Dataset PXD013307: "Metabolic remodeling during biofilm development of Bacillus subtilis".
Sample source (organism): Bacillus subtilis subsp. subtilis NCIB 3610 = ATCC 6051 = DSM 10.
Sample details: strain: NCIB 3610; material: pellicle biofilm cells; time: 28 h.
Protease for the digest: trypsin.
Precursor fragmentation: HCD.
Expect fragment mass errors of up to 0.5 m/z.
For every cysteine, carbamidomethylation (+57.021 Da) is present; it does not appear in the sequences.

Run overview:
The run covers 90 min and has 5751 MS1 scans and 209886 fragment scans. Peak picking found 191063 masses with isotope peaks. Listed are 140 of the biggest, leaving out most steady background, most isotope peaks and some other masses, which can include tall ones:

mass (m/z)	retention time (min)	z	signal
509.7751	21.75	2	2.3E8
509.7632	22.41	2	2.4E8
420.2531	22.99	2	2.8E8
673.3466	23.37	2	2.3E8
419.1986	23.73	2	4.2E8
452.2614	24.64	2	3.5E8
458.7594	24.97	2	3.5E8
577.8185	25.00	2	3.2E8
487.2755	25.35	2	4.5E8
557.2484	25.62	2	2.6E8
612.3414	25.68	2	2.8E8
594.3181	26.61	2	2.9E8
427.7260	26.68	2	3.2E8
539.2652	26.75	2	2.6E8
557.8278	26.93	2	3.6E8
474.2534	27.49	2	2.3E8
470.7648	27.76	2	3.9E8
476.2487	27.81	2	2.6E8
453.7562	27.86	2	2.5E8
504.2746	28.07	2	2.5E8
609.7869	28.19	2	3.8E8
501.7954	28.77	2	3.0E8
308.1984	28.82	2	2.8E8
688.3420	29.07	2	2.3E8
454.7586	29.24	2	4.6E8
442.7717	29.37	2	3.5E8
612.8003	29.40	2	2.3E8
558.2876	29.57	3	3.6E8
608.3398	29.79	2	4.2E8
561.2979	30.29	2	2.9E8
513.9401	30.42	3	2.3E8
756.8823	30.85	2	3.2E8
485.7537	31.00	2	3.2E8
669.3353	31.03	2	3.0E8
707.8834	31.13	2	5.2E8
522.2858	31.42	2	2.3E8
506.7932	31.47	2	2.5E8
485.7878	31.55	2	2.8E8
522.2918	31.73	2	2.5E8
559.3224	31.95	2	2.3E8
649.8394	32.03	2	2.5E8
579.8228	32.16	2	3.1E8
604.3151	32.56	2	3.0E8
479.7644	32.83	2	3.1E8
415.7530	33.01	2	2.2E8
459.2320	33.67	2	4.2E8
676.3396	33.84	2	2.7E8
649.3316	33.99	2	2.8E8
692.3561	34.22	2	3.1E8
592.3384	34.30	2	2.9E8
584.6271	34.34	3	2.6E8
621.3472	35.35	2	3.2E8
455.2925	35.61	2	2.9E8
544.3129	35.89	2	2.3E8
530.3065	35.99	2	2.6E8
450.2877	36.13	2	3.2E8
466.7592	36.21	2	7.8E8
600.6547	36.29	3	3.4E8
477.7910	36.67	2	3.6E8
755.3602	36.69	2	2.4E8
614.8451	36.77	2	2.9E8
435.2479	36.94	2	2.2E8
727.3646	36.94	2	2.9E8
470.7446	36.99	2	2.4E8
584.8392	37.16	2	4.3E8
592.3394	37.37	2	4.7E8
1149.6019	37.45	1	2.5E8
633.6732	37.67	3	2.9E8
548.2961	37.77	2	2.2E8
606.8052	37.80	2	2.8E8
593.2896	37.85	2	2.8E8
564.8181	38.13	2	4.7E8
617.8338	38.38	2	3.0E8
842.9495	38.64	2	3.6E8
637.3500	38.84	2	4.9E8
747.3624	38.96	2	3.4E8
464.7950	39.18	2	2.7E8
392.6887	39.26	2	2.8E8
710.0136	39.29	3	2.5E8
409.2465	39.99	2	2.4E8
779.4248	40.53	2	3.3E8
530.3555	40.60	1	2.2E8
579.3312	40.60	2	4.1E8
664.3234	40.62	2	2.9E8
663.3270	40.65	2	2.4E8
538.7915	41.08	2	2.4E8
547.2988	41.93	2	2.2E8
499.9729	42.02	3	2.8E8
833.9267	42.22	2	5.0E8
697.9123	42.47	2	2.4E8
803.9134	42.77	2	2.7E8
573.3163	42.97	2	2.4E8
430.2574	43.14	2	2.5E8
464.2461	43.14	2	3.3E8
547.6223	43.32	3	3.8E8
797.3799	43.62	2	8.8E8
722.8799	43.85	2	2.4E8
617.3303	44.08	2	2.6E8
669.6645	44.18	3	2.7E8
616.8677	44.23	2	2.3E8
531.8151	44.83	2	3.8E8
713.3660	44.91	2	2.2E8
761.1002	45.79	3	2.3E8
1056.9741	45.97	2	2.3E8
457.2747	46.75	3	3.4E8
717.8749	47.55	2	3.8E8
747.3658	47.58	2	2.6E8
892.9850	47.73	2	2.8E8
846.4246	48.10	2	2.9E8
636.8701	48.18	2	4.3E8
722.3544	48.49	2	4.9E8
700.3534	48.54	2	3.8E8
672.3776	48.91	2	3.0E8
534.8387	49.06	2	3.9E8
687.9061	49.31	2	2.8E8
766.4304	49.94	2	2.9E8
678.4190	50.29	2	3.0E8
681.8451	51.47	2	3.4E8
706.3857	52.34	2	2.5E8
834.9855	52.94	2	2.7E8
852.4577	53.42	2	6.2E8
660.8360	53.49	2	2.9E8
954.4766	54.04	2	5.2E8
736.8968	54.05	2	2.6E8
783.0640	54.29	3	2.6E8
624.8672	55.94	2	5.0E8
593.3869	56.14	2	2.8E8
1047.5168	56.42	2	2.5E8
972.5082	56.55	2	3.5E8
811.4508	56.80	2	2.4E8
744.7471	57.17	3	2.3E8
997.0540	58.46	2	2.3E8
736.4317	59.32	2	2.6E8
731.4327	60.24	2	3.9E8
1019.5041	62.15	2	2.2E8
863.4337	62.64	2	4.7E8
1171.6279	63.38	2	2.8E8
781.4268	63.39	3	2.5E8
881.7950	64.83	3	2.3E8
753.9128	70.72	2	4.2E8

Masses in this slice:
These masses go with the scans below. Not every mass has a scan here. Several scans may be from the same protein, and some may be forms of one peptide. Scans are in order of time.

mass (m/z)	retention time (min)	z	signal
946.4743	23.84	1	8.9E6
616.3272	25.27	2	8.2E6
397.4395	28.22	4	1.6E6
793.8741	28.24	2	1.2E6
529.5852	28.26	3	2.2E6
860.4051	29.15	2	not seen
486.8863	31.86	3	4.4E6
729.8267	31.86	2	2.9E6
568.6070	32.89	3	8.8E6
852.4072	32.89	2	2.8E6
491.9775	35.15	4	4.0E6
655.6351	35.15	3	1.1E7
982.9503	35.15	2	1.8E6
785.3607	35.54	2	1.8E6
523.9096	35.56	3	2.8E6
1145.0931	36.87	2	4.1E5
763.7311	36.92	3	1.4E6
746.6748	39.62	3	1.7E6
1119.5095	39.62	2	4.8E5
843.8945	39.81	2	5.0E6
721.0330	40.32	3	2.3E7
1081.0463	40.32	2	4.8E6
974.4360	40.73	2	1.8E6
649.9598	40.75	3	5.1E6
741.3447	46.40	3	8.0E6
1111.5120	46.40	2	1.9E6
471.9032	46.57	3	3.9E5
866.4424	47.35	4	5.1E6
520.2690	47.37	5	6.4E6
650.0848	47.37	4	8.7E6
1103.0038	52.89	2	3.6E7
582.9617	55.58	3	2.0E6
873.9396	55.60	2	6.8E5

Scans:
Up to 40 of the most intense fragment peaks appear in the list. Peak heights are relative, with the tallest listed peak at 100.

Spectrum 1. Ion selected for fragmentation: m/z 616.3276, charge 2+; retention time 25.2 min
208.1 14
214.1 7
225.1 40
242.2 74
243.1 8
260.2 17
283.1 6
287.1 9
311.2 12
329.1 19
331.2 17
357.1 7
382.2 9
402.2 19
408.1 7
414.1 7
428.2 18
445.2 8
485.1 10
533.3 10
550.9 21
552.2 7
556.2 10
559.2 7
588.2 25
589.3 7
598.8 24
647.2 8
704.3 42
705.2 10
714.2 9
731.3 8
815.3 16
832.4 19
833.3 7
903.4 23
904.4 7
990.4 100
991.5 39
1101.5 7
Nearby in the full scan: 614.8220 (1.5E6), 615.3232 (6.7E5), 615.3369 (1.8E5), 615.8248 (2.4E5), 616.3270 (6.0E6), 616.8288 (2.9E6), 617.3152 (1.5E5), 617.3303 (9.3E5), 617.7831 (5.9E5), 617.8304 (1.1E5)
Candidates:
* LQSAQGNMAAIK: near certain
Protein: Uncharacterized protein YisT (yisT, O07939)
Identified fragments:
ion	m/z
a2	214.1
b2-NH3	225.1
b2 or y2-H2O	242.2
y2	260.2
b3-H2O	311.2
b3	329.1
y3	331.2
b4-H2O	382.2
y4	402.2
y5	533.3
y11-H2O 2+	550.9
y6	647.2
y7	704.3
y7 13C	705.2
y8-NH3	815.3
y8	832.4
y8 13C	833.3
y9	903.4
y9 13C	904.4
y10	990.4
y10 13C	991.5
y11-NH3	1101.5

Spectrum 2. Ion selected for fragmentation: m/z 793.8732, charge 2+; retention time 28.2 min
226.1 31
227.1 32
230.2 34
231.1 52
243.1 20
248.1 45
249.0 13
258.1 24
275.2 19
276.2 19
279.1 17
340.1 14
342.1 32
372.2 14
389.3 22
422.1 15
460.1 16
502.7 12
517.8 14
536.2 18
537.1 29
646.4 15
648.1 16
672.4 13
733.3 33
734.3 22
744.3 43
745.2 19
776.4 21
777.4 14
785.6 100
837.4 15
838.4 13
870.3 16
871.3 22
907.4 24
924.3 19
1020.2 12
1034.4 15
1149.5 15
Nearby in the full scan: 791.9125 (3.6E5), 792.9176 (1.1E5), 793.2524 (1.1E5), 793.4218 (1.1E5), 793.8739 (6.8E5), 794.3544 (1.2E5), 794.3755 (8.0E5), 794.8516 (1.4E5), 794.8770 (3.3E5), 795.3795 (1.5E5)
Candidates:
* QFYDYHSWANKK: near certain
Protein: Uncharacterized protein YisT (yisT, O07939)
Identified fragments:
ion	m/z
a2	248.1
b2-H2O	258.1
y2	275.2
b2	276.2
y3-NH3	372.2
y3	389.3
b3-NH3	422.1
b4-H2O	536.2
b4-NH3	537.1
y5	646.4
y6	733.3
b6-NH3	837.4

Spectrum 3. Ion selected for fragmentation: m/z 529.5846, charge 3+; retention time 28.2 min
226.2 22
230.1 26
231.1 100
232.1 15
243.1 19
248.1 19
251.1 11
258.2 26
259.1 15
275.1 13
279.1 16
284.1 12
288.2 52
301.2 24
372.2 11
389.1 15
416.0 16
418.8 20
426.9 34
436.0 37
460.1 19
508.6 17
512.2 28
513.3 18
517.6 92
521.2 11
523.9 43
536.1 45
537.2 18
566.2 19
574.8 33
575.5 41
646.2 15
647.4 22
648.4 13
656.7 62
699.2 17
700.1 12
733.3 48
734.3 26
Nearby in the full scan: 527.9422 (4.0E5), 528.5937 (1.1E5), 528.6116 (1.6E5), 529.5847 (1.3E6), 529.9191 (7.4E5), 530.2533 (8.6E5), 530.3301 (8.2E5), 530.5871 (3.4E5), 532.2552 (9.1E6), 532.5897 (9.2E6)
Same neutral mass as scan 2, at another charge and at about the same time. The peaks in common include that scan's y2, y3, y5 and y6.
Candidates:
* QFYDYHSWANKK: near certain
Protein: Uncharacterized protein YisT (yisT, O07939)
Identified fragments:
ion	m/z
a2	248.1
b2-H2O or y2-NH3	258.2
y2	275.1
y3-NH3	372.2
y3	389.1
b6-H2O 2+	418.8
y7 2+	436.0
y4	460.1
y8 2+	517.6
precursor-H2O 3+	523.9
b4-H2O	536.1
b4-H2O 13C	537.2
y9 2+	574.8
y5	646.2
b10 2+ or y10 2+	656.7
y6	733.3
y6 13C	734.3

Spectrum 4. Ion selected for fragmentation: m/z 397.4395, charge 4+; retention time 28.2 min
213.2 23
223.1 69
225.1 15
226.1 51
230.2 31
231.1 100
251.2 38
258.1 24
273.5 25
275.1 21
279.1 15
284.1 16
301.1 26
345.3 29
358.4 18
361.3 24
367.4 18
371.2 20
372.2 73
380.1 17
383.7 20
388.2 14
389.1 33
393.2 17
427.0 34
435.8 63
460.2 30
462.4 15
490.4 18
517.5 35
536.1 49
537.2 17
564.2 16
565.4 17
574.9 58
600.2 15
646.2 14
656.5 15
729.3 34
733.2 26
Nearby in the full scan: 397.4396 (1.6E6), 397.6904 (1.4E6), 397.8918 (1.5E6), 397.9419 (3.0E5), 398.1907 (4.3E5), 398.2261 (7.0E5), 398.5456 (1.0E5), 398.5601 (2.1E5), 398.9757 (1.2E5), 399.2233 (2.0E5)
Same neutral mass as scan 2, in a different charge state and at about the same time. The peaks in common include scan 2's y2, y3, y5 and y6.
Candidates:
* QFYDYHSWANKK: near certain
Protein: Uncharacterized protein YisT (yisT, O07939)
Identified fragments:
ion	m/z
y2-NH3 or b2-H2O	258.1
y2	275.1
y8 3+	345.3
y6 2+	367.4
y3-H2O	371.2
y9 3+	383.7
y3	389.1
precursor-H2O 4+	393.2
y7 2+	435.8
y4	460.2
y8 2+	517.5
b4-H2O	536.1
b4-H2O 13C	537.2
b8 2+	564.2
y9 2+	574.9
y5	646.2
y10 2+	656.5
y6	733.2

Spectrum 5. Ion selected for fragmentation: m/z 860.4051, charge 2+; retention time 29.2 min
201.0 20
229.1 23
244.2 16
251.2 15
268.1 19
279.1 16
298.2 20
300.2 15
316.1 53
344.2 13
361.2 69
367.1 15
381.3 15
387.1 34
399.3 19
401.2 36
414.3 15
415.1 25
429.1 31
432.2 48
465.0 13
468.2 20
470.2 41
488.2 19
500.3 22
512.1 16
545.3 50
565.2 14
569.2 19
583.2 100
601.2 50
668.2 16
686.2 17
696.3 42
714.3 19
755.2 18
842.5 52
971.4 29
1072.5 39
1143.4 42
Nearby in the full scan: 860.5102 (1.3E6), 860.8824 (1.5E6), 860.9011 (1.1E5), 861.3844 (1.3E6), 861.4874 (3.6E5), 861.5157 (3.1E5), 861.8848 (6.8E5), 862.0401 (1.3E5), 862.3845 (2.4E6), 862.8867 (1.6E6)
Candidates:
* QTDLEQTFTM[Oxidation]QHPK: toss-up
Protein: Uncharacterized protein YisT (yisT, O07939), if the peptide is right
Identified fragments:
ion	m/z
y2	244.2
y3	381.3
b5-H2O	569.2

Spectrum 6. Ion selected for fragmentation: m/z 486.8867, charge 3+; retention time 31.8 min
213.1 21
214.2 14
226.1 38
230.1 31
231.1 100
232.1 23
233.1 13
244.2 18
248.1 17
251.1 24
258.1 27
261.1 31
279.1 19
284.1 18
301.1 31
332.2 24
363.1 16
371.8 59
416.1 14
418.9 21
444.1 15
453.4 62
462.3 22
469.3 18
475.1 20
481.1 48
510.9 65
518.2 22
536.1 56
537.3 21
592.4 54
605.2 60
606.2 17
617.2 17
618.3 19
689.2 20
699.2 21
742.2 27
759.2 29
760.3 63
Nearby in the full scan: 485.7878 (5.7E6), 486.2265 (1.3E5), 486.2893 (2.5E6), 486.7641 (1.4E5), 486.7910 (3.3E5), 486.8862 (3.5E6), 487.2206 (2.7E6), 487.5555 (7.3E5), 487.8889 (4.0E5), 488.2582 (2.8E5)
Against scan 4, this peptide measures about 128.09 Da lighter. Moved by the same mass, divided by the ion's charge: scan 4's y3 to 261.1 (y2 here), y4 to 332.2 (y3 here), y5 to 518.2 (y4 here), y6 to 605.2 (y5 here), y7 2+ to 371.8 (y6 2+ here).
Candidates:
* QFYDYHSWANK: near certain
Protein: Uncharacterized protein YisT (yisT, O07939)
Identified fragments:
ion	m/z
a2 or y6 3+	248.1
b2-H2O	258.1
y2	261.1
y3	332.2
y6 2+	371.8
y7-H2O 2+ or y10 3+	444.1
y7 2+	453.4
b7-H2O 2+	462.3
precursor-H2O 3+	481.1
y8 2+	510.9
y4	518.2
b4-H2O	536.1
b4-H2O 13C	537.3
y9 2+	592.4
y5	605.2
y5 13C	606.2
b5-H2O	699.2
y6	742.2

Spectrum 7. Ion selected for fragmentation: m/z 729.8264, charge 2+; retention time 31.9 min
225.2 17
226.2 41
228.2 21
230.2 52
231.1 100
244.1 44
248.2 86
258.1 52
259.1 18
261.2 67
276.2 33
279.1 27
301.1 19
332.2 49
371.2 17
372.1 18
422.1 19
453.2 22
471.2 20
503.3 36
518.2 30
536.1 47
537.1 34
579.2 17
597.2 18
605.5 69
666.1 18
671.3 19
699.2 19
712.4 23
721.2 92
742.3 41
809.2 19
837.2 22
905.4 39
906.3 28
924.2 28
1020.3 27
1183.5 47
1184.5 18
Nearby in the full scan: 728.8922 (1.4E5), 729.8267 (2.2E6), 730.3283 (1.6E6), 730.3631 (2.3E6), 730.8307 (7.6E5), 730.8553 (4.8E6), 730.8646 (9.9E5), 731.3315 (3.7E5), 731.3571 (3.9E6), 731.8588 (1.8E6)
Same neutral mass as scan 6, in a different charge state and at about the same time. Shared peaks include scan 6's y2, y3, y4, y5, y6, y6 2+ and y7 2+.
Candidates:
* QFYDYHSWANK: near certain
Protein: Uncharacterized protein YisT (yisT, O07939)
Identified fragments:
ion	m/z
a2	248.2
b2-H2O	258.1
y2	261.2
b2	276.2
y3	332.2
y6 2+	372.1
b3-NH3	422.1
y7 2+	453.2
b7 2+	471.2
y4	518.2
b4-H2O	536.1
y5	605.5
y10 2+	666.1
b5-H2O	699.2
precursor-H2O 2+	721.2
y6	742.3
b6-NH3	837.2
y7	905.4
y7 13C	906.3
b7-NH3	924.2
y8	1020.3
y9	1183.5
y9 13C	1184.5

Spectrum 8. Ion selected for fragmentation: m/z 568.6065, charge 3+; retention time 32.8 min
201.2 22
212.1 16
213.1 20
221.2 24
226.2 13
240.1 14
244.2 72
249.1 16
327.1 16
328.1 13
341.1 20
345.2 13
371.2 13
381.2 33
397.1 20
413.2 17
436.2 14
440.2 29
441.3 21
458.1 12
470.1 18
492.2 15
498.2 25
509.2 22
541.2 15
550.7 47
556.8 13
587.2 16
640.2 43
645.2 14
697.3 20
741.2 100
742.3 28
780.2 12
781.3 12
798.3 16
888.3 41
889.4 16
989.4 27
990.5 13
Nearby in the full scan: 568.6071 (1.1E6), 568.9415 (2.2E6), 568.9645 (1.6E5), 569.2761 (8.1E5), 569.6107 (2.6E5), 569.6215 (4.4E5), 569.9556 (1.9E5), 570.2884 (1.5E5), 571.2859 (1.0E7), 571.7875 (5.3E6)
Candidates:
* QTDLEQTFTMQHPK: near certain
Protein: Uncharacterized protein YisT (yisT, O07939)
Identified fragments:
ion	m/z
b2-H2O	212.1
b2-NH3	213.1
y2-H2O	226.2
y2	244.2
b3-H2O	327.1
b3	345.2
y6 2+	371.2
y3	381.2
b4-H2O	440.2
b4	458.1
y4-NH3 or y12 3+	492.2
y4	509.2
b5	587.2
y5	640.2
b6-H2O	697.3
y6	741.2
y6 13C	742.3
b7-H2O	798.3
y7	888.3
y7 13C	889.4
y8	989.4
y8 13C	990.5

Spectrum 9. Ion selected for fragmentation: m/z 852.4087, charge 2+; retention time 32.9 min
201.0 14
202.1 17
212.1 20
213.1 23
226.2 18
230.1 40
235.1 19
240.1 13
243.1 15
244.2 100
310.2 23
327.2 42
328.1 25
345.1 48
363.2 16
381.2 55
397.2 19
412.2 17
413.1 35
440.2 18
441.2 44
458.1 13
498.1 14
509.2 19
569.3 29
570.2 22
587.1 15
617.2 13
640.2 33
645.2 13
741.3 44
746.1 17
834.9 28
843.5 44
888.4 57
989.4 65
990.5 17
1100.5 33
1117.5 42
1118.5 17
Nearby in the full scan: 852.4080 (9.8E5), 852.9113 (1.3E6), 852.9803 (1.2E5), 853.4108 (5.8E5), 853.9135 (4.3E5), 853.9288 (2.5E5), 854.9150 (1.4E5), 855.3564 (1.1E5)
Same neutral mass as scan 8, at another charge and at about the same time. The peaks in common include scan 8's b4, y2, y3, y4, y5, y6, y7 and y8.
Candidates:
* QTDLEQTFTMQHPK: near certain
Protein: Uncharacterized protein YisT (yisT, O07939)
Identified fragments:
ion	m/z
a2	202.1
b2-H2O	212.1
b2-NH3	213.1
y2-H2O	226.2
b2	230.1
y2	244.2
b3-H2O	327.2
b3	345.1
y3-H2O	363.2
y3	381.2
b4-H2O	440.2
b4-NH3	441.2
b4	458.1
y4	509.2
b5-H2O	569.3
y5	640.2
y6	741.3
precursor-H2O 2+	843.5
y7	888.4
y8	989.4
y8 13C	990.5
y9-NH3	1100.5
y9	1117.5
y9 13C	1118.5

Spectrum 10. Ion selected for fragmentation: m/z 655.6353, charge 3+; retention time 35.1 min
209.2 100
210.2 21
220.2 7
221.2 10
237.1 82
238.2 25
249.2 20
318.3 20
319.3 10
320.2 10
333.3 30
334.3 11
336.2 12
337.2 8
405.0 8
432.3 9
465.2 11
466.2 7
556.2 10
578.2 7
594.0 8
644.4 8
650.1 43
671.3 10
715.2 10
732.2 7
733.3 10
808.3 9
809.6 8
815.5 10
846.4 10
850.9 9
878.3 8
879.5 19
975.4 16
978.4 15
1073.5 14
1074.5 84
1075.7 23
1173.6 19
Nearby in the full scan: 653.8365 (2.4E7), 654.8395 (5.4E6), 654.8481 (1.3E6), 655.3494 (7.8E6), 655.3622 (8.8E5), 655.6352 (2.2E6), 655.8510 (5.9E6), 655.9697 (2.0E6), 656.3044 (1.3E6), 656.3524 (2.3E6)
Candidates:
* QHAAELESQYHDFFSR: near certain
Protein: Uncharacterized protein YisT (yisT, O07939)
Identified fragments:
ion	m/z
b2-NH3	249.2
y5 2+	336.2
y6 2+	405.0
b11 3+	432.3
y4	556.2
y9 2+	594.0
y5	671.3
y11 2+	715.2
y6	808.3
y14 2+	850.9

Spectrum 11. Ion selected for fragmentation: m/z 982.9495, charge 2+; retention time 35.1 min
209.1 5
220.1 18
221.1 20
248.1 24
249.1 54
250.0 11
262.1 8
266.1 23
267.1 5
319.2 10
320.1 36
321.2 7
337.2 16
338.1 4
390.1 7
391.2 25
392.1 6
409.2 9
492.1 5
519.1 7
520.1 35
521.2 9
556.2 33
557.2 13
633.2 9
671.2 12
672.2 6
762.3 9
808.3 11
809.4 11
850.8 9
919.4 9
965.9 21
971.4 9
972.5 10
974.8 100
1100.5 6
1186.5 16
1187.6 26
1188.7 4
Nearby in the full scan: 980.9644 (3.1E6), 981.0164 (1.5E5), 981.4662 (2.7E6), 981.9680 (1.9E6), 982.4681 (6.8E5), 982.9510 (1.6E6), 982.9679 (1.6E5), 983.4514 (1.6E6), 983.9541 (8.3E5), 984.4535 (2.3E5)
The same neutral mass as scan 10, at another charge and at about the same time. Shared peaks include that scan's y4, y5, y6 and y14 2+.
Candidates:
* QHAAELESQYHDFFSR: near certain
Protein: Uncharacterized protein YisT (yisT, O07939)
Identified fragments:
ion	m/z
b2-H2O	248.1
b2-NH3	249.1
y2	262.1
b2	266.1
b3-H2O	319.2
b3-NH3	320.1
b3	337.2
b4-H2O	390.1
y3-H2O or b4-NH3	391.2
y3	409.2
b5-H2O	519.1
b5-NH3	520.1
b5-NH3 13C	521.2
y4	556.2
y4 13C	557.2
b6-NH3	633.2
y5	671.2
y5 13C	672.2
b7-NH3	762.3
y6	808.3
y14 2+	850.8
y15 2+	919.4
y7	971.4
precursor-NH3 2+	974.8
y9	1186.5

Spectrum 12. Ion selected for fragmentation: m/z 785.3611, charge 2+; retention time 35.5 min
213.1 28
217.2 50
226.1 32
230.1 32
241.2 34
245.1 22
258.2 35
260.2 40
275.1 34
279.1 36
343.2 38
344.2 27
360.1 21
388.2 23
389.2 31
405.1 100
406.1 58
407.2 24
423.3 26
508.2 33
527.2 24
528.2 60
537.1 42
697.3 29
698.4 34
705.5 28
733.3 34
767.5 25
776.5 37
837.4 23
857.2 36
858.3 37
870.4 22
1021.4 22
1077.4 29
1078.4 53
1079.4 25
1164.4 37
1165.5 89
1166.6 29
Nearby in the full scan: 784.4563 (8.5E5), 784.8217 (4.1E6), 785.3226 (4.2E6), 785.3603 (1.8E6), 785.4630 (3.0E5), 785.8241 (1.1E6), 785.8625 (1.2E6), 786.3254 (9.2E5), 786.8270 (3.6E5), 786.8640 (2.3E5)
Compared with scan 4, this peptide measures about 17.02 Da lighter. Recurring here: scan 4's y2, y3 and y6.
Candidates:
* [Gln->pyro-Glu]-QFYDYHSWANKK: very likely
Protein: Uncharacterized protein YisT (yisT, O07939)
Identified fragments:
ion	m/z
b2-H2O	241.2
y2	275.1
y3	389.2
b3-NH3	405.1
b4	537.1
y6	733.3
precursor-H2O 2+	776.5
b6	837.4
y7	870.4

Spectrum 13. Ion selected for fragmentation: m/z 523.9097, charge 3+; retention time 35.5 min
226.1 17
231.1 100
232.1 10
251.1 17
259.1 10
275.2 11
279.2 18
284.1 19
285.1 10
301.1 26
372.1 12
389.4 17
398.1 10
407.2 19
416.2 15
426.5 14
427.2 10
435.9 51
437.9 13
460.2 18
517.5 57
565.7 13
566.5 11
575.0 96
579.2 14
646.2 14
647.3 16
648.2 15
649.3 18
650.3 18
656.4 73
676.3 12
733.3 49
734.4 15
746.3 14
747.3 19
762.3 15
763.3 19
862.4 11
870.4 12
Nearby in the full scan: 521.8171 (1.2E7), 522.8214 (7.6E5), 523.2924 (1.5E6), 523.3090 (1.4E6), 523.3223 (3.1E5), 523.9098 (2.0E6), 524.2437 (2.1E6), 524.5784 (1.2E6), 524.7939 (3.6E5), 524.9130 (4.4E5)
Same neutral mass as scan 12, at another charge and at about the same time. Recurring here: scan 12's y2, y6 and y7.
Candidates:
* [Gln->pyro-Glu]-QFYDYHSWANKK: near certain
Protein: Uncharacterized protein YisT (yisT, O07939)
Identified fragments:
ion	m/z
a2	231.1
b2	259.1
y2	275.2
y3-NH3	372.1
y7 2+	435.9
y10 3+	437.9
y4	460.2
y8 2+	517.5
y9 2+	575.0
y5	646.2
y10 2+	656.4
y6	733.3
y6 13C	734.4
y7	870.4

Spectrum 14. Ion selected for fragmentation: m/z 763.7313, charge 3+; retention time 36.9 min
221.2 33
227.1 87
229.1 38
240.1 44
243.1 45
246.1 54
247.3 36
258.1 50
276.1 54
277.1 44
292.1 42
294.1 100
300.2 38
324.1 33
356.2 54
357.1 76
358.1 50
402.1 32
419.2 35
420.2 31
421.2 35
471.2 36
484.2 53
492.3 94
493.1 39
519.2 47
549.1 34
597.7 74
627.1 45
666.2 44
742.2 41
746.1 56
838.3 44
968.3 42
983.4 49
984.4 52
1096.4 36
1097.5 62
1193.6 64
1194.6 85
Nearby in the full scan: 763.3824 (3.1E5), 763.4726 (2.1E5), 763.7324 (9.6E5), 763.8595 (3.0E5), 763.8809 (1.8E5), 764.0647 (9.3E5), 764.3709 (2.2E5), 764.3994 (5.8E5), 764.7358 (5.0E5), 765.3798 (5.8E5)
Candidates:
* KIFTHIENLPEETAYQEVK: very likely
Protein: Uncharacterized protein YisT (yisT, O07939)
Identified fragments:
ion	m/z
y2	246.1
b8 2+	492.3
y9 2+ or b9 2+	549.1
y10 2+ or b10 2+	597.7
y5	666.2
y7	838.3
b8	983.4
y9	1096.4
b10 or y10	1193.6

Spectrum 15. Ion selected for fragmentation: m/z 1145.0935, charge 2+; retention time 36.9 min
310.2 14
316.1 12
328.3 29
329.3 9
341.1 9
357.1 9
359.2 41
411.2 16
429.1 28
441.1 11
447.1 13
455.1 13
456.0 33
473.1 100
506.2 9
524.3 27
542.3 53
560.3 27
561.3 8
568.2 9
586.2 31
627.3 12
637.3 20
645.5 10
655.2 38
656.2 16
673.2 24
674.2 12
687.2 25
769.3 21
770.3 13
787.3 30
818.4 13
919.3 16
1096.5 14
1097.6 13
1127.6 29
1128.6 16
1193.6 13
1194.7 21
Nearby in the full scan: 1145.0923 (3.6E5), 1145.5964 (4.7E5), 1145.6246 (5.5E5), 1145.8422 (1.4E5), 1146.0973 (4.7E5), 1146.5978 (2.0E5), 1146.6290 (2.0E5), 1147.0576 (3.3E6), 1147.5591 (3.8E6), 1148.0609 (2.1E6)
Candidates:
* KIFTHIENLPEETAYQEVK: toss-up
Protein: Uncharacterized protein YisT (yisT, O07939), if the peptide is right
Identified fragments:
ion	m/z
y3-H2O	357.1
b4-NH3	473.1
b5	627.3
y9 or b9	1096.5
y10 or b10	1193.6

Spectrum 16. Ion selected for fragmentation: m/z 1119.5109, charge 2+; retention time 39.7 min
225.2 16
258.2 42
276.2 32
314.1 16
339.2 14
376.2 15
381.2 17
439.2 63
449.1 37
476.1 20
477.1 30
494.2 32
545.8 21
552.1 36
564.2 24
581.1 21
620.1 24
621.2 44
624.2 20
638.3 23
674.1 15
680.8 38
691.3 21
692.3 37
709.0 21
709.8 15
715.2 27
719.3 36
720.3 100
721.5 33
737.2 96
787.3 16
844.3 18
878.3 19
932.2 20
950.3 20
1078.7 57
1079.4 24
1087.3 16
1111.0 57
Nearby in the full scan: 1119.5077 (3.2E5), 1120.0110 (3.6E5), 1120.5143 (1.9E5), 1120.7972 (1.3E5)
Candidates:
* QLDHSGVPTDYM[Oxidation]YYLYEK: near certain
Protein: Uncharacterized protein YisT (yisT, O07939)
Identified fragments:
ion	m/z
b2-NH3	225.2
y2	276.2
b3-H2O	339.2
y3	439.2
b4-H2O	476.1
b4-NH3	477.1
b4	494.2
y4	552.1
b5-NH3	564.2
b5	581.1
b6-H2O	620.1
b6-NH3	621.2
b6	638.3
b12 2+	680.8
y5	715.2
b7-H2O	719.3
b7-NH3	720.3
b7	737.2
y6	878.3

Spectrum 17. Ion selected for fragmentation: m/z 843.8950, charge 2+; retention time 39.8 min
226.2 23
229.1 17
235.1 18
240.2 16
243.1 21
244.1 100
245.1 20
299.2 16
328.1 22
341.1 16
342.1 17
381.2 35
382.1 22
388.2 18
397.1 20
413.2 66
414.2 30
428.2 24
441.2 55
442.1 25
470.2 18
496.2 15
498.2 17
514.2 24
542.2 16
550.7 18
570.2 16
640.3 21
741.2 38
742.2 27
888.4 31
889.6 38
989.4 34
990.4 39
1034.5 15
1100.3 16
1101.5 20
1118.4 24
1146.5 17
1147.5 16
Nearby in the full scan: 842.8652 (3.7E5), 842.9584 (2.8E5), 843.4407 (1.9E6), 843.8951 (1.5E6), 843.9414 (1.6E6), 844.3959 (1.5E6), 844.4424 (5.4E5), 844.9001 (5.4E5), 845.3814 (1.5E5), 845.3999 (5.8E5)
Compared with scan 8, this peptide measures about 17.02 Da lighter. Shared peaks include that scan's y2, y3, y5, y6, y7 and y8. Moved by the same mass: scan 8's b3 to 328.1, b4 to 441.2, b5 to 570.2.
Candidates:
* [Gln->pyro-Glu]-QTDLEQTFTMQHPK: near certain
Protein: Uncharacterized protein YisT (yisT, O07939)
Identified fragments:
ion	m/z
y2-H2O	226.2
y2	244.1
b3	328.1
y3	381.2
a4	413.2
b4	441.2
a5	542.2
b5	570.2
y5	640.3
y6	741.2
y7	888.4
y8	989.4

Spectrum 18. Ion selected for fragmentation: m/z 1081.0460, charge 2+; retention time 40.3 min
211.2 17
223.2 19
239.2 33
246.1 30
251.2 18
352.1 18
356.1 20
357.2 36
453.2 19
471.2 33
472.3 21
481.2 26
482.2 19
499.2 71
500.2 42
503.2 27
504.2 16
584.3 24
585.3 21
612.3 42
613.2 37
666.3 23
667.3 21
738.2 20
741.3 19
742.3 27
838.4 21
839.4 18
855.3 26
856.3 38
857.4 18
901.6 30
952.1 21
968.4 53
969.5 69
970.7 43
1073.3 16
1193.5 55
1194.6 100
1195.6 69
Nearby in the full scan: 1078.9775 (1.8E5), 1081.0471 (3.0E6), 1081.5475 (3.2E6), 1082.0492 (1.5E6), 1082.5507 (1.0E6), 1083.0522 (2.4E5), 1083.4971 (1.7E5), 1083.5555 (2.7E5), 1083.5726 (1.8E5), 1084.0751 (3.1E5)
Compared with scan 14, the neutral mass is about 128.09 Da lighter. Recurring here: that scan's y2 and y5. Moved by the same mass: scan 14's b8 to 855.3 (b7 here).
Candidates:
* IFTHIENLPEETAYQEVK: near certain
Protein: Uncharacterized protein YisT (yisT, O07939)
Identified fragments:
ion	m/z
y2	246.1
y3-H2O	357.2
a4	471.2
b4-H2O	481.2
b4	499.2
y4	503.2
a5	584.3
b5	612.3
y5	666.3
b6	741.3
y7 or b7-NH3	838.4
b7	855.3
b8	968.4
y10	1193.5
b10	1194.6
b10 13C	1195.6

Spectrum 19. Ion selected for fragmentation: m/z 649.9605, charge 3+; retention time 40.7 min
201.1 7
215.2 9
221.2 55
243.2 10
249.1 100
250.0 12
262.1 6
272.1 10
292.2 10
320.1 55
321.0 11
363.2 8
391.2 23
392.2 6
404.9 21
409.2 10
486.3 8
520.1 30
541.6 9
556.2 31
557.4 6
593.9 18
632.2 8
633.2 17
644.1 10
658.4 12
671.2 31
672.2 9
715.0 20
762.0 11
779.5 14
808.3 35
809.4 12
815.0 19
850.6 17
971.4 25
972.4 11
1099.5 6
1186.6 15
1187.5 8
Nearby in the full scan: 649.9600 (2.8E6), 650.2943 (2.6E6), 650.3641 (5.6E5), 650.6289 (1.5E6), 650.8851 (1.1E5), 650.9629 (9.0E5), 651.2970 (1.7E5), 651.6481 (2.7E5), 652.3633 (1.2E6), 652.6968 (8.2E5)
Relative to scan 10, the neutral mass is about 17.02 Da lighter. The peaks in common include that scan's y4, y5, y6, y6 2+, y9 2+, y11 2+ and y14 2+.
Candidates:
* [Gln->pyro-Glu]-QHAAELESQYHDFFSR: near certain
Protein: Uncharacterized protein YisT (yisT, O07939)
Identified fragments:
ion	m/z
a2	221.2
b2	249.1
y2	262.1
b3	320.1
a4	363.2
b4 or y3-H2O	391.2
y6 2+	404.9
y3	409.2
y7 2+	486.3
b5	520.1
y8-NH3 2+ or y8-H2O 2+	541.6
y4	556.2
y9 2+	593.9
b6	633.2
precursor-H2O 3+	644.1
y10 2+	658.4
y5	671.2
y5 13C	672.2
y11 2+	715.0
y12 2+	779.5
y6	808.3
y6 13C	809.4
y13 2+	815.0
y14 2+	850.6
y7	971.4
y7 13C	972.4
y8	1099.5
y9	1186.6
y9 13C	1187.5

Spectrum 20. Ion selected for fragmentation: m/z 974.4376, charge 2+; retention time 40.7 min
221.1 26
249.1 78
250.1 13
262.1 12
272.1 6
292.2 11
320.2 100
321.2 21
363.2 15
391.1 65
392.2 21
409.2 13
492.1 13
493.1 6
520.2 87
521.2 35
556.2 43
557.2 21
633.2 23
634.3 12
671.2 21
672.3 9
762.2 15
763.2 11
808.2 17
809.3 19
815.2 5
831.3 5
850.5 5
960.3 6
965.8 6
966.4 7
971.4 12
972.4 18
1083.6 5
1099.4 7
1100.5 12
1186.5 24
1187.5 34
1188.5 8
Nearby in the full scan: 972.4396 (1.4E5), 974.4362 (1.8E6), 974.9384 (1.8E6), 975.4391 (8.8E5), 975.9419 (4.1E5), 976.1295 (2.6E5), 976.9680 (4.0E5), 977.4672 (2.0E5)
Same neutral mass as scan 19, in a different charge state and at about the same time. Shared peaks include scan 19's y4, y5, y6, y7, y8, y9, y13 2+ and y14 2+.
Candidates:
* [Gln->pyro-Glu]-QHAAELESQYHDFFSR: near certain
Protein: Uncharacterized protein YisT (yisT, O07939)
Identified fragments:
ion	m/z
a2	221.1
b2	249.1
y2	262.1
a3	292.2
b3	320.2
a4	363.2
b4	391.1
y3	409.2
a5	492.1
b5	520.2
b5 13C	521.2
y4	556.2
y4 13C	557.2
b6	633.2
b6 13C	634.3
y5	671.2
y5 13C	672.3
b7	762.2
y6	808.2
y13 2+	815.2
b8-H2O	831.3
y14 2+	850.5
b9-NH3	960.3
precursor-NH3 2+	966.4
y7	971.4
y8	1099.4
y9	1186.5

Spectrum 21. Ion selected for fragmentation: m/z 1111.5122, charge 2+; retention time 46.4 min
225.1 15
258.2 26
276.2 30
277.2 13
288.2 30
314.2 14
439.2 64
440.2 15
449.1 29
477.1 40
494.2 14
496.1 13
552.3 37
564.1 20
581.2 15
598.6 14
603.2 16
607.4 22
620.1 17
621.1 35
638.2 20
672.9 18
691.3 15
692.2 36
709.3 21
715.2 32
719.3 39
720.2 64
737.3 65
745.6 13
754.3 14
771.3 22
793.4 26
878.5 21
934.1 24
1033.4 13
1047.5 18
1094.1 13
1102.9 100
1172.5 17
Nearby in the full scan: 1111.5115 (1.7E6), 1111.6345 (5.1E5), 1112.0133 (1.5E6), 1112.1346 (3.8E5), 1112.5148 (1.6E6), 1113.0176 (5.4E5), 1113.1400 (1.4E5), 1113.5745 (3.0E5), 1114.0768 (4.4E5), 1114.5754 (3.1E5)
Compared with scan 16, the neutral mass is about 16.00 Da lighter. Shared peaks include scan 16's b5, b6, b7, y2, y3, y4, y5 and y6. Moved by the same mass, divided by the ion's charge: scan 16's b12 2+ to 672.9.
Candidates:
* QLDHSGVPTDYMYYLYEK: near certain
Protein: Uncharacterized protein YisT (yisT, O07939)
Identified fragments:
ion	m/z
b2-NH3	225.1
y2-H2O	258.2
y2	276.2
y3	439.2
y3 13C	440.2
b4-NH3	477.1
b4	494.2
y4	552.3
b5-NH3	564.1
b5	581.2
b11 2+	607.4
b6-H2O	620.1
b6	638.2
b12 2+	672.9
a7	709.3
y5	715.2
b7-H2O	719.3
b7	737.3
b13 2+	754.3
y12 2+	793.4
y6	878.5
b10-NH3	1033.4
y17 2+	1047.5
precursor-H2O 2+	1102.9
y8	1172.5

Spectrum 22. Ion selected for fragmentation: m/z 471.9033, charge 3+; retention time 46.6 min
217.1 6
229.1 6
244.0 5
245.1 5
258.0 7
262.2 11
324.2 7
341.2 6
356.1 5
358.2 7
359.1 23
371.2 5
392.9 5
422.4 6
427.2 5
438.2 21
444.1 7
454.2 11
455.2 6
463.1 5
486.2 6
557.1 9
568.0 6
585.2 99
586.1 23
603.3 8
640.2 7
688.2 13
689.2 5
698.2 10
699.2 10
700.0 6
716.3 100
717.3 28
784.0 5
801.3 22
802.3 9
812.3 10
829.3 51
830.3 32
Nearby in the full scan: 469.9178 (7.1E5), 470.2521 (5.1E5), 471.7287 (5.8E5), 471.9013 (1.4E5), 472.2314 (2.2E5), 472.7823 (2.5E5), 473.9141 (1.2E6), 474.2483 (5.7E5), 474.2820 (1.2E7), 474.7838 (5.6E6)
Candidates:
* PSVSDVLLHMCR: toss-up
Protein: Uncharacterized protein YisT (yisT, O07939), if the peptide is right
Identified fragments:
ion	m/z
b4	371.2
b5	486.2
b6 or y4-H2O	585.2
y4	603.3
b7 or y5-H2O	698.2
y5	716.3
y5 13C	717.3
y6-NH3	812.3
y6	829.3
y6 13C	830.3

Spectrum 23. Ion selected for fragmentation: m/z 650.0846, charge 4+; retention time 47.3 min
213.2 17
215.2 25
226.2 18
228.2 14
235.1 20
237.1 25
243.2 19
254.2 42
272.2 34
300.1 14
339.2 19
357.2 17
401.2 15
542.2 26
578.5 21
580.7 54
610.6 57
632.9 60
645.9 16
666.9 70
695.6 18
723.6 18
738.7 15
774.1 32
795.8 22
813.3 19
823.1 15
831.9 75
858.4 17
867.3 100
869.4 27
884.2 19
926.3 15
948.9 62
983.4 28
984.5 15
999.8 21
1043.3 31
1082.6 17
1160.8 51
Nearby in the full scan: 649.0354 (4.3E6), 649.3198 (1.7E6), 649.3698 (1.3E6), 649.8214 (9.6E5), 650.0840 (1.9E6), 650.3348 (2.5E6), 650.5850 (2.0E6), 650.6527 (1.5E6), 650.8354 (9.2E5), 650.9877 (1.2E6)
Candidates:
* LGTLESTYADTILHVVNHGTYHR: near certain
Protein: Uncharacterized protein YisT (yisT, O07939)
Identified fragments:
ion	m/z
b3	272.2
a4	357.2
y15 3+	578.5
y10 2+	610.6
y11 2+	666.9
y18 3+	695.6
y12 2+	723.6
y19 3+	738.7
y13 2+	774.1
y14 2+	831.9
y15 2+	867.3
y7	884.2
y16 2+	948.9
y8	983.4
y8 13C	984.5
y9	1082.6

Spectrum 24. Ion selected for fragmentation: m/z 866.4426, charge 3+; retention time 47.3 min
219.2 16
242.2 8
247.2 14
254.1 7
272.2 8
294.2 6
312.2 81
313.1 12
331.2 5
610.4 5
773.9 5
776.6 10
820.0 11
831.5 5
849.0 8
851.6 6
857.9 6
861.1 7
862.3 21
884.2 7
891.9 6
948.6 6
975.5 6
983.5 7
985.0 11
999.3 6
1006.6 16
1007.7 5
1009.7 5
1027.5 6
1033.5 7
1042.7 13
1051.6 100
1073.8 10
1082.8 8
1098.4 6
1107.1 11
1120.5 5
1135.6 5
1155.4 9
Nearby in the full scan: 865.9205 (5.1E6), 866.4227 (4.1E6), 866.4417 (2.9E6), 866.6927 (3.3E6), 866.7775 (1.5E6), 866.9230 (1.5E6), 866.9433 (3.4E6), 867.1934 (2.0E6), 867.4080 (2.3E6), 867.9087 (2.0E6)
The same neutral mass as scan 23, in a different charge state and at about the same time. Recurring here: that scan's b3, y8, y10 2+, y13 2+, y14 2+ and y16 2+.
Candidates:
* LGTLESTYADTILHVVNHGTYHR: near certain
Protein: Uncharacterized protein YisT (yisT, O07939)
Identified fragments:
ion	m/z
b3-H2O	254.1
b3	272.2
y2-H2O	294.2
y2	312.2
y10 2+	610.4
y13 2+	773.9
y14 2+	831.5
y16 2+	948.6
y8	983.5
y17 2+	999.3
y18 2+	1042.7
b10	1051.6
y19 2+	1107.1

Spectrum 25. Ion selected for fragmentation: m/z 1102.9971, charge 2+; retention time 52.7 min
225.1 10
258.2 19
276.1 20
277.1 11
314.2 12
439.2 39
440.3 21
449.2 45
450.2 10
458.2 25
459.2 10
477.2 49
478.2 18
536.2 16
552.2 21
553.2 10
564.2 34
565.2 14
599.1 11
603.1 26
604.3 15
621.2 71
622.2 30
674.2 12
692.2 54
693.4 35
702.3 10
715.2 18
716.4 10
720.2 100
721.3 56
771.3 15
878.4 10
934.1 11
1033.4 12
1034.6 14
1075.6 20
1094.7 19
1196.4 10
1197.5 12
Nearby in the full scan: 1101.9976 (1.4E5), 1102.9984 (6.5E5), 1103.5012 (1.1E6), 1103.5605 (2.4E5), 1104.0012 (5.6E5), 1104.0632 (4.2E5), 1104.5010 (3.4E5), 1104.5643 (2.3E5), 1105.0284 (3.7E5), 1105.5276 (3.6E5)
Relative to scan 21, the neutral mass is about 17.03 Da lighter. Shared peaks include scan 21's y2, y3, y4, y5 and y6. Moved by the same mass: scan 21's b4 to 477.2, b5 to 564.2, b6 to 621.2, b7 to 720.2.
Candidates:
* [Gln->pyro-Glu]-QLDHSGVPTDYMYYLYEK: near certain
Protein: Uncharacterized protein YisT (yisT, O07939)
Identified fragments:
ion	m/z
b2	225.1
y2-H2O	258.2
y2	276.1
y3	439.2
a4	449.2
b4	477.2
b4 13C	478.2
a5	536.2
y4	552.2
b5	564.2
b5 13C	565.2
b6-H2O	603.1
b6	621.2
b6 13C	622.2
a7	692.2
b7-H2O	702.3
y5	715.2
b7	720.2
b7 13C	721.3
y6	878.4
b10	1033.4
b11	1196.4

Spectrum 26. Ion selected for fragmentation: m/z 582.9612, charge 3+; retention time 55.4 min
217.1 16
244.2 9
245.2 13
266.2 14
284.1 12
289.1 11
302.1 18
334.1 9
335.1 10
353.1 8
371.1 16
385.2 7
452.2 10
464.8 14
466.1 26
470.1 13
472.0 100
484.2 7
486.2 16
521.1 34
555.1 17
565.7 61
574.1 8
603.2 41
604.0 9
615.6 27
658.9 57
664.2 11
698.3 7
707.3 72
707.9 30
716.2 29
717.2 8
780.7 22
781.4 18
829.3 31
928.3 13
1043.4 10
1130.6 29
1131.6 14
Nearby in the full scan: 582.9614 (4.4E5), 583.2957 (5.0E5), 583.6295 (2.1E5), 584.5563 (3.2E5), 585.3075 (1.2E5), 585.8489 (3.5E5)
Candidates:
* SVFPSVSDVLLHMCR: near certain
Protein: Uncharacterized protein YisT (yisT, O07939)
Identified fragments:
ion	m/z
y4 2+	302.1
b3	334.1
y2	335.1
b7 2+	353.1
y7 2+	464.8
y3	466.1
y12 3+	472.0
y13 3+	521.1
y9 2+	565.7
y4	603.2
y4 13C	604.0
y10 2+	615.6
y11 2+	658.9
y12 2+ or b13 2+	707.3
y5	716.2
y5 13C	717.2
y13 2+	780.7
y6	829.3
y7	928.3
y8	1043.4
y9	1130.6
y9 13C	1131.6

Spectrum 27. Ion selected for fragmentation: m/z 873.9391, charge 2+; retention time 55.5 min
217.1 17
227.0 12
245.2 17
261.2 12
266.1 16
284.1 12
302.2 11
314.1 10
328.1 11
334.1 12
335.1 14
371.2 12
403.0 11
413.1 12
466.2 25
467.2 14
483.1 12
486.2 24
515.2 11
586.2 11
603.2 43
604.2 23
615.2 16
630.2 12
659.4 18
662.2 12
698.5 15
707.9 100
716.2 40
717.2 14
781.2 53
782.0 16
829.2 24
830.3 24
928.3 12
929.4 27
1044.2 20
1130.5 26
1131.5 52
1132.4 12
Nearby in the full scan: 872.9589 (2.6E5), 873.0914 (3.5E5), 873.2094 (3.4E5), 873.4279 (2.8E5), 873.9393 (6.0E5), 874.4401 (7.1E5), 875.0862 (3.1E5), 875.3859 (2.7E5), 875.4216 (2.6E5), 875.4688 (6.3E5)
The same neutral mass as scan 26, in a different charge state and at about the same time. Shared peaks include that scan's y3, y4, y5, y6, y7, y9, y10 2+ and y13 2+.
Candidates:
* SVFPSVSDVLLHMCR: near certain
Protein: Uncharacterized protein YisT (yisT, O07939)
Identified fragments:
ion	m/z
b3	334.1
y2	335.1
b4-H2O	413.1
y3	466.2
y4-NH3	586.2
y4	603.2
y10 2+	615.2
y5	716.2
y5 13C	717.2
y13 2+	781.2
y6	829.2
y14 2+	830.3
y7	928.3
y9	1130.5

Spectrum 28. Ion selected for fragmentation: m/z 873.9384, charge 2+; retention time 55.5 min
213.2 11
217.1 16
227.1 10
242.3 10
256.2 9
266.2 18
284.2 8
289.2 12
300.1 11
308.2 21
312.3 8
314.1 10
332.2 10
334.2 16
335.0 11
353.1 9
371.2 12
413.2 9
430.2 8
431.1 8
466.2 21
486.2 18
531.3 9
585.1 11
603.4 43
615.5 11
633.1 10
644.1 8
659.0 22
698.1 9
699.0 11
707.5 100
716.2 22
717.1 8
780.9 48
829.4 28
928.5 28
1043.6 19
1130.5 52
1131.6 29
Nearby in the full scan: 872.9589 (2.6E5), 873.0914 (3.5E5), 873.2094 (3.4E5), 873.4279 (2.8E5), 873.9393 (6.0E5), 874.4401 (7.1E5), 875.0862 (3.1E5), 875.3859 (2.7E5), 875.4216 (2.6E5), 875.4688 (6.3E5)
The same neutral mass as scan 26, in a different charge state and at about the same time. The peaks in common include scan 26's y5, y6, y7, y8, y9, y10 2+, y11 2+ and y13 2+.
Candidates:
* SVFPSVSDVLLHMCR: near certain
Protein: Uncharacterized protein YisT (yisT, O07939)
Identified fragments:
ion	m/z
b3	334.2
b4-H2O	413.2
b4	431.1
y3	466.2
y4-H2O	585.1
y4	603.4
y10 2+	615.5
y11 2+	659.0
y12 2+	707.5
y5	716.2
y5 13C	717.1
y13 2+	780.9
y6	829.4
y7	928.5
y8	1043.6
y9	1130.5
y9 13C	1131.6

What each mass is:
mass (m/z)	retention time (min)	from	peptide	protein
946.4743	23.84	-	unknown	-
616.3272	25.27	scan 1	LQSAQGNMAAIK	yisT
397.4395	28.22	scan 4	QFYDYHSWANKK	yisT
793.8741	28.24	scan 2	QFYDYHSWANKK	yisT
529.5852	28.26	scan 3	QFYDYHSWANKK	yisT
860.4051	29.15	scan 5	QTDLEQTFTM[Oxidation]QHPK (uncertain)	yisT, if the peptide is right
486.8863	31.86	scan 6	QFYDYHSWANK	yisT
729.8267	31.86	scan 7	QFYDYHSWANK	yisT
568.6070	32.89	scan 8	QTDLEQTFTMQHPK	yisT
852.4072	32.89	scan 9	QTDLEQTFTMQHPK	yisT
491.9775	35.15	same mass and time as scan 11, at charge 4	QHAAELESQYHDFFSR	yisT
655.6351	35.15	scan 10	QHAAELESQYHDFFSR	yisT
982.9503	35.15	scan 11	QHAAELESQYHDFFSR	yisT
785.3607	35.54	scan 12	[Gln->pyro-Glu]-QFYDYHSWANKK	yisT
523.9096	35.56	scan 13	[Gln->pyro-Glu]-QFYDYHSWANKK	yisT
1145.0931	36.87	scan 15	KIFTHIENLPEETAYQEVK (uncertain)	yisT, if the peptide is right
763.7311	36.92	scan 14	KIFTHIENLPEETAYQEVK	yisT
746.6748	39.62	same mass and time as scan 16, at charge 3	QLDHSGVPTDYM[Oxidation]YYLYEK	yisT
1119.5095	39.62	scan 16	QLDHSGVPTDYM[Oxidation]YYLYEK	yisT
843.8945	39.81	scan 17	[Gln->pyro-Glu]-QTDLEQTFTMQHPK	yisT
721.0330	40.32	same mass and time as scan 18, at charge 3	IFTHIENLPEETAYQEVK	yisT
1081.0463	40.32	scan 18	IFTHIENLPEETAYQEVK	yisT
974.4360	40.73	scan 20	[Gln->pyro-Glu]-QHAAELESQYHDFFSR	yisT
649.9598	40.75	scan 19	[Gln->pyro-Glu]-QHAAELESQYHDFFSR	yisT
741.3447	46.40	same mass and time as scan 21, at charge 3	QLDHSGVPTDYMYYLYEK	yisT
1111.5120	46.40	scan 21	QLDHSGVPTDYMYYLYEK	yisT
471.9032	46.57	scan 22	PSVSDVLLHMCR (only a guess)	yisT, if the peptide is right
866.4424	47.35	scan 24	LGTLESTYADTILHVVNHGTYHR	yisT
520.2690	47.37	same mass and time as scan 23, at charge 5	LGTLESTYADTILHVVNHGTYHR	yisT
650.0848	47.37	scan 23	LGTLESTYADTILHVVNHGTYHR	yisT
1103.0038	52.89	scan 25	[Gln->pyro-Glu]-QLDHSGVPTDYMYYLYEK	yisT
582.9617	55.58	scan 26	SVFPSVSDVLLHMCR	yisT
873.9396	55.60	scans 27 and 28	SVFPSVSDVLLHMCR	yisT

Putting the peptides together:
- Scans 1, 2, 3, 4, 6, 7, 8, 9, 10, 11, 12, 13, 14, 16, 17, 18, 19, 20, 21, 23, 24, 25, 26, 27 and 28: 10 peptides of Uncharacterized protein YisT (yisT, O07939). These scans cover residues 6-50, 74-138 and 147-164 of its 169 residues. Scans 5, 15 and 22 may belong here too.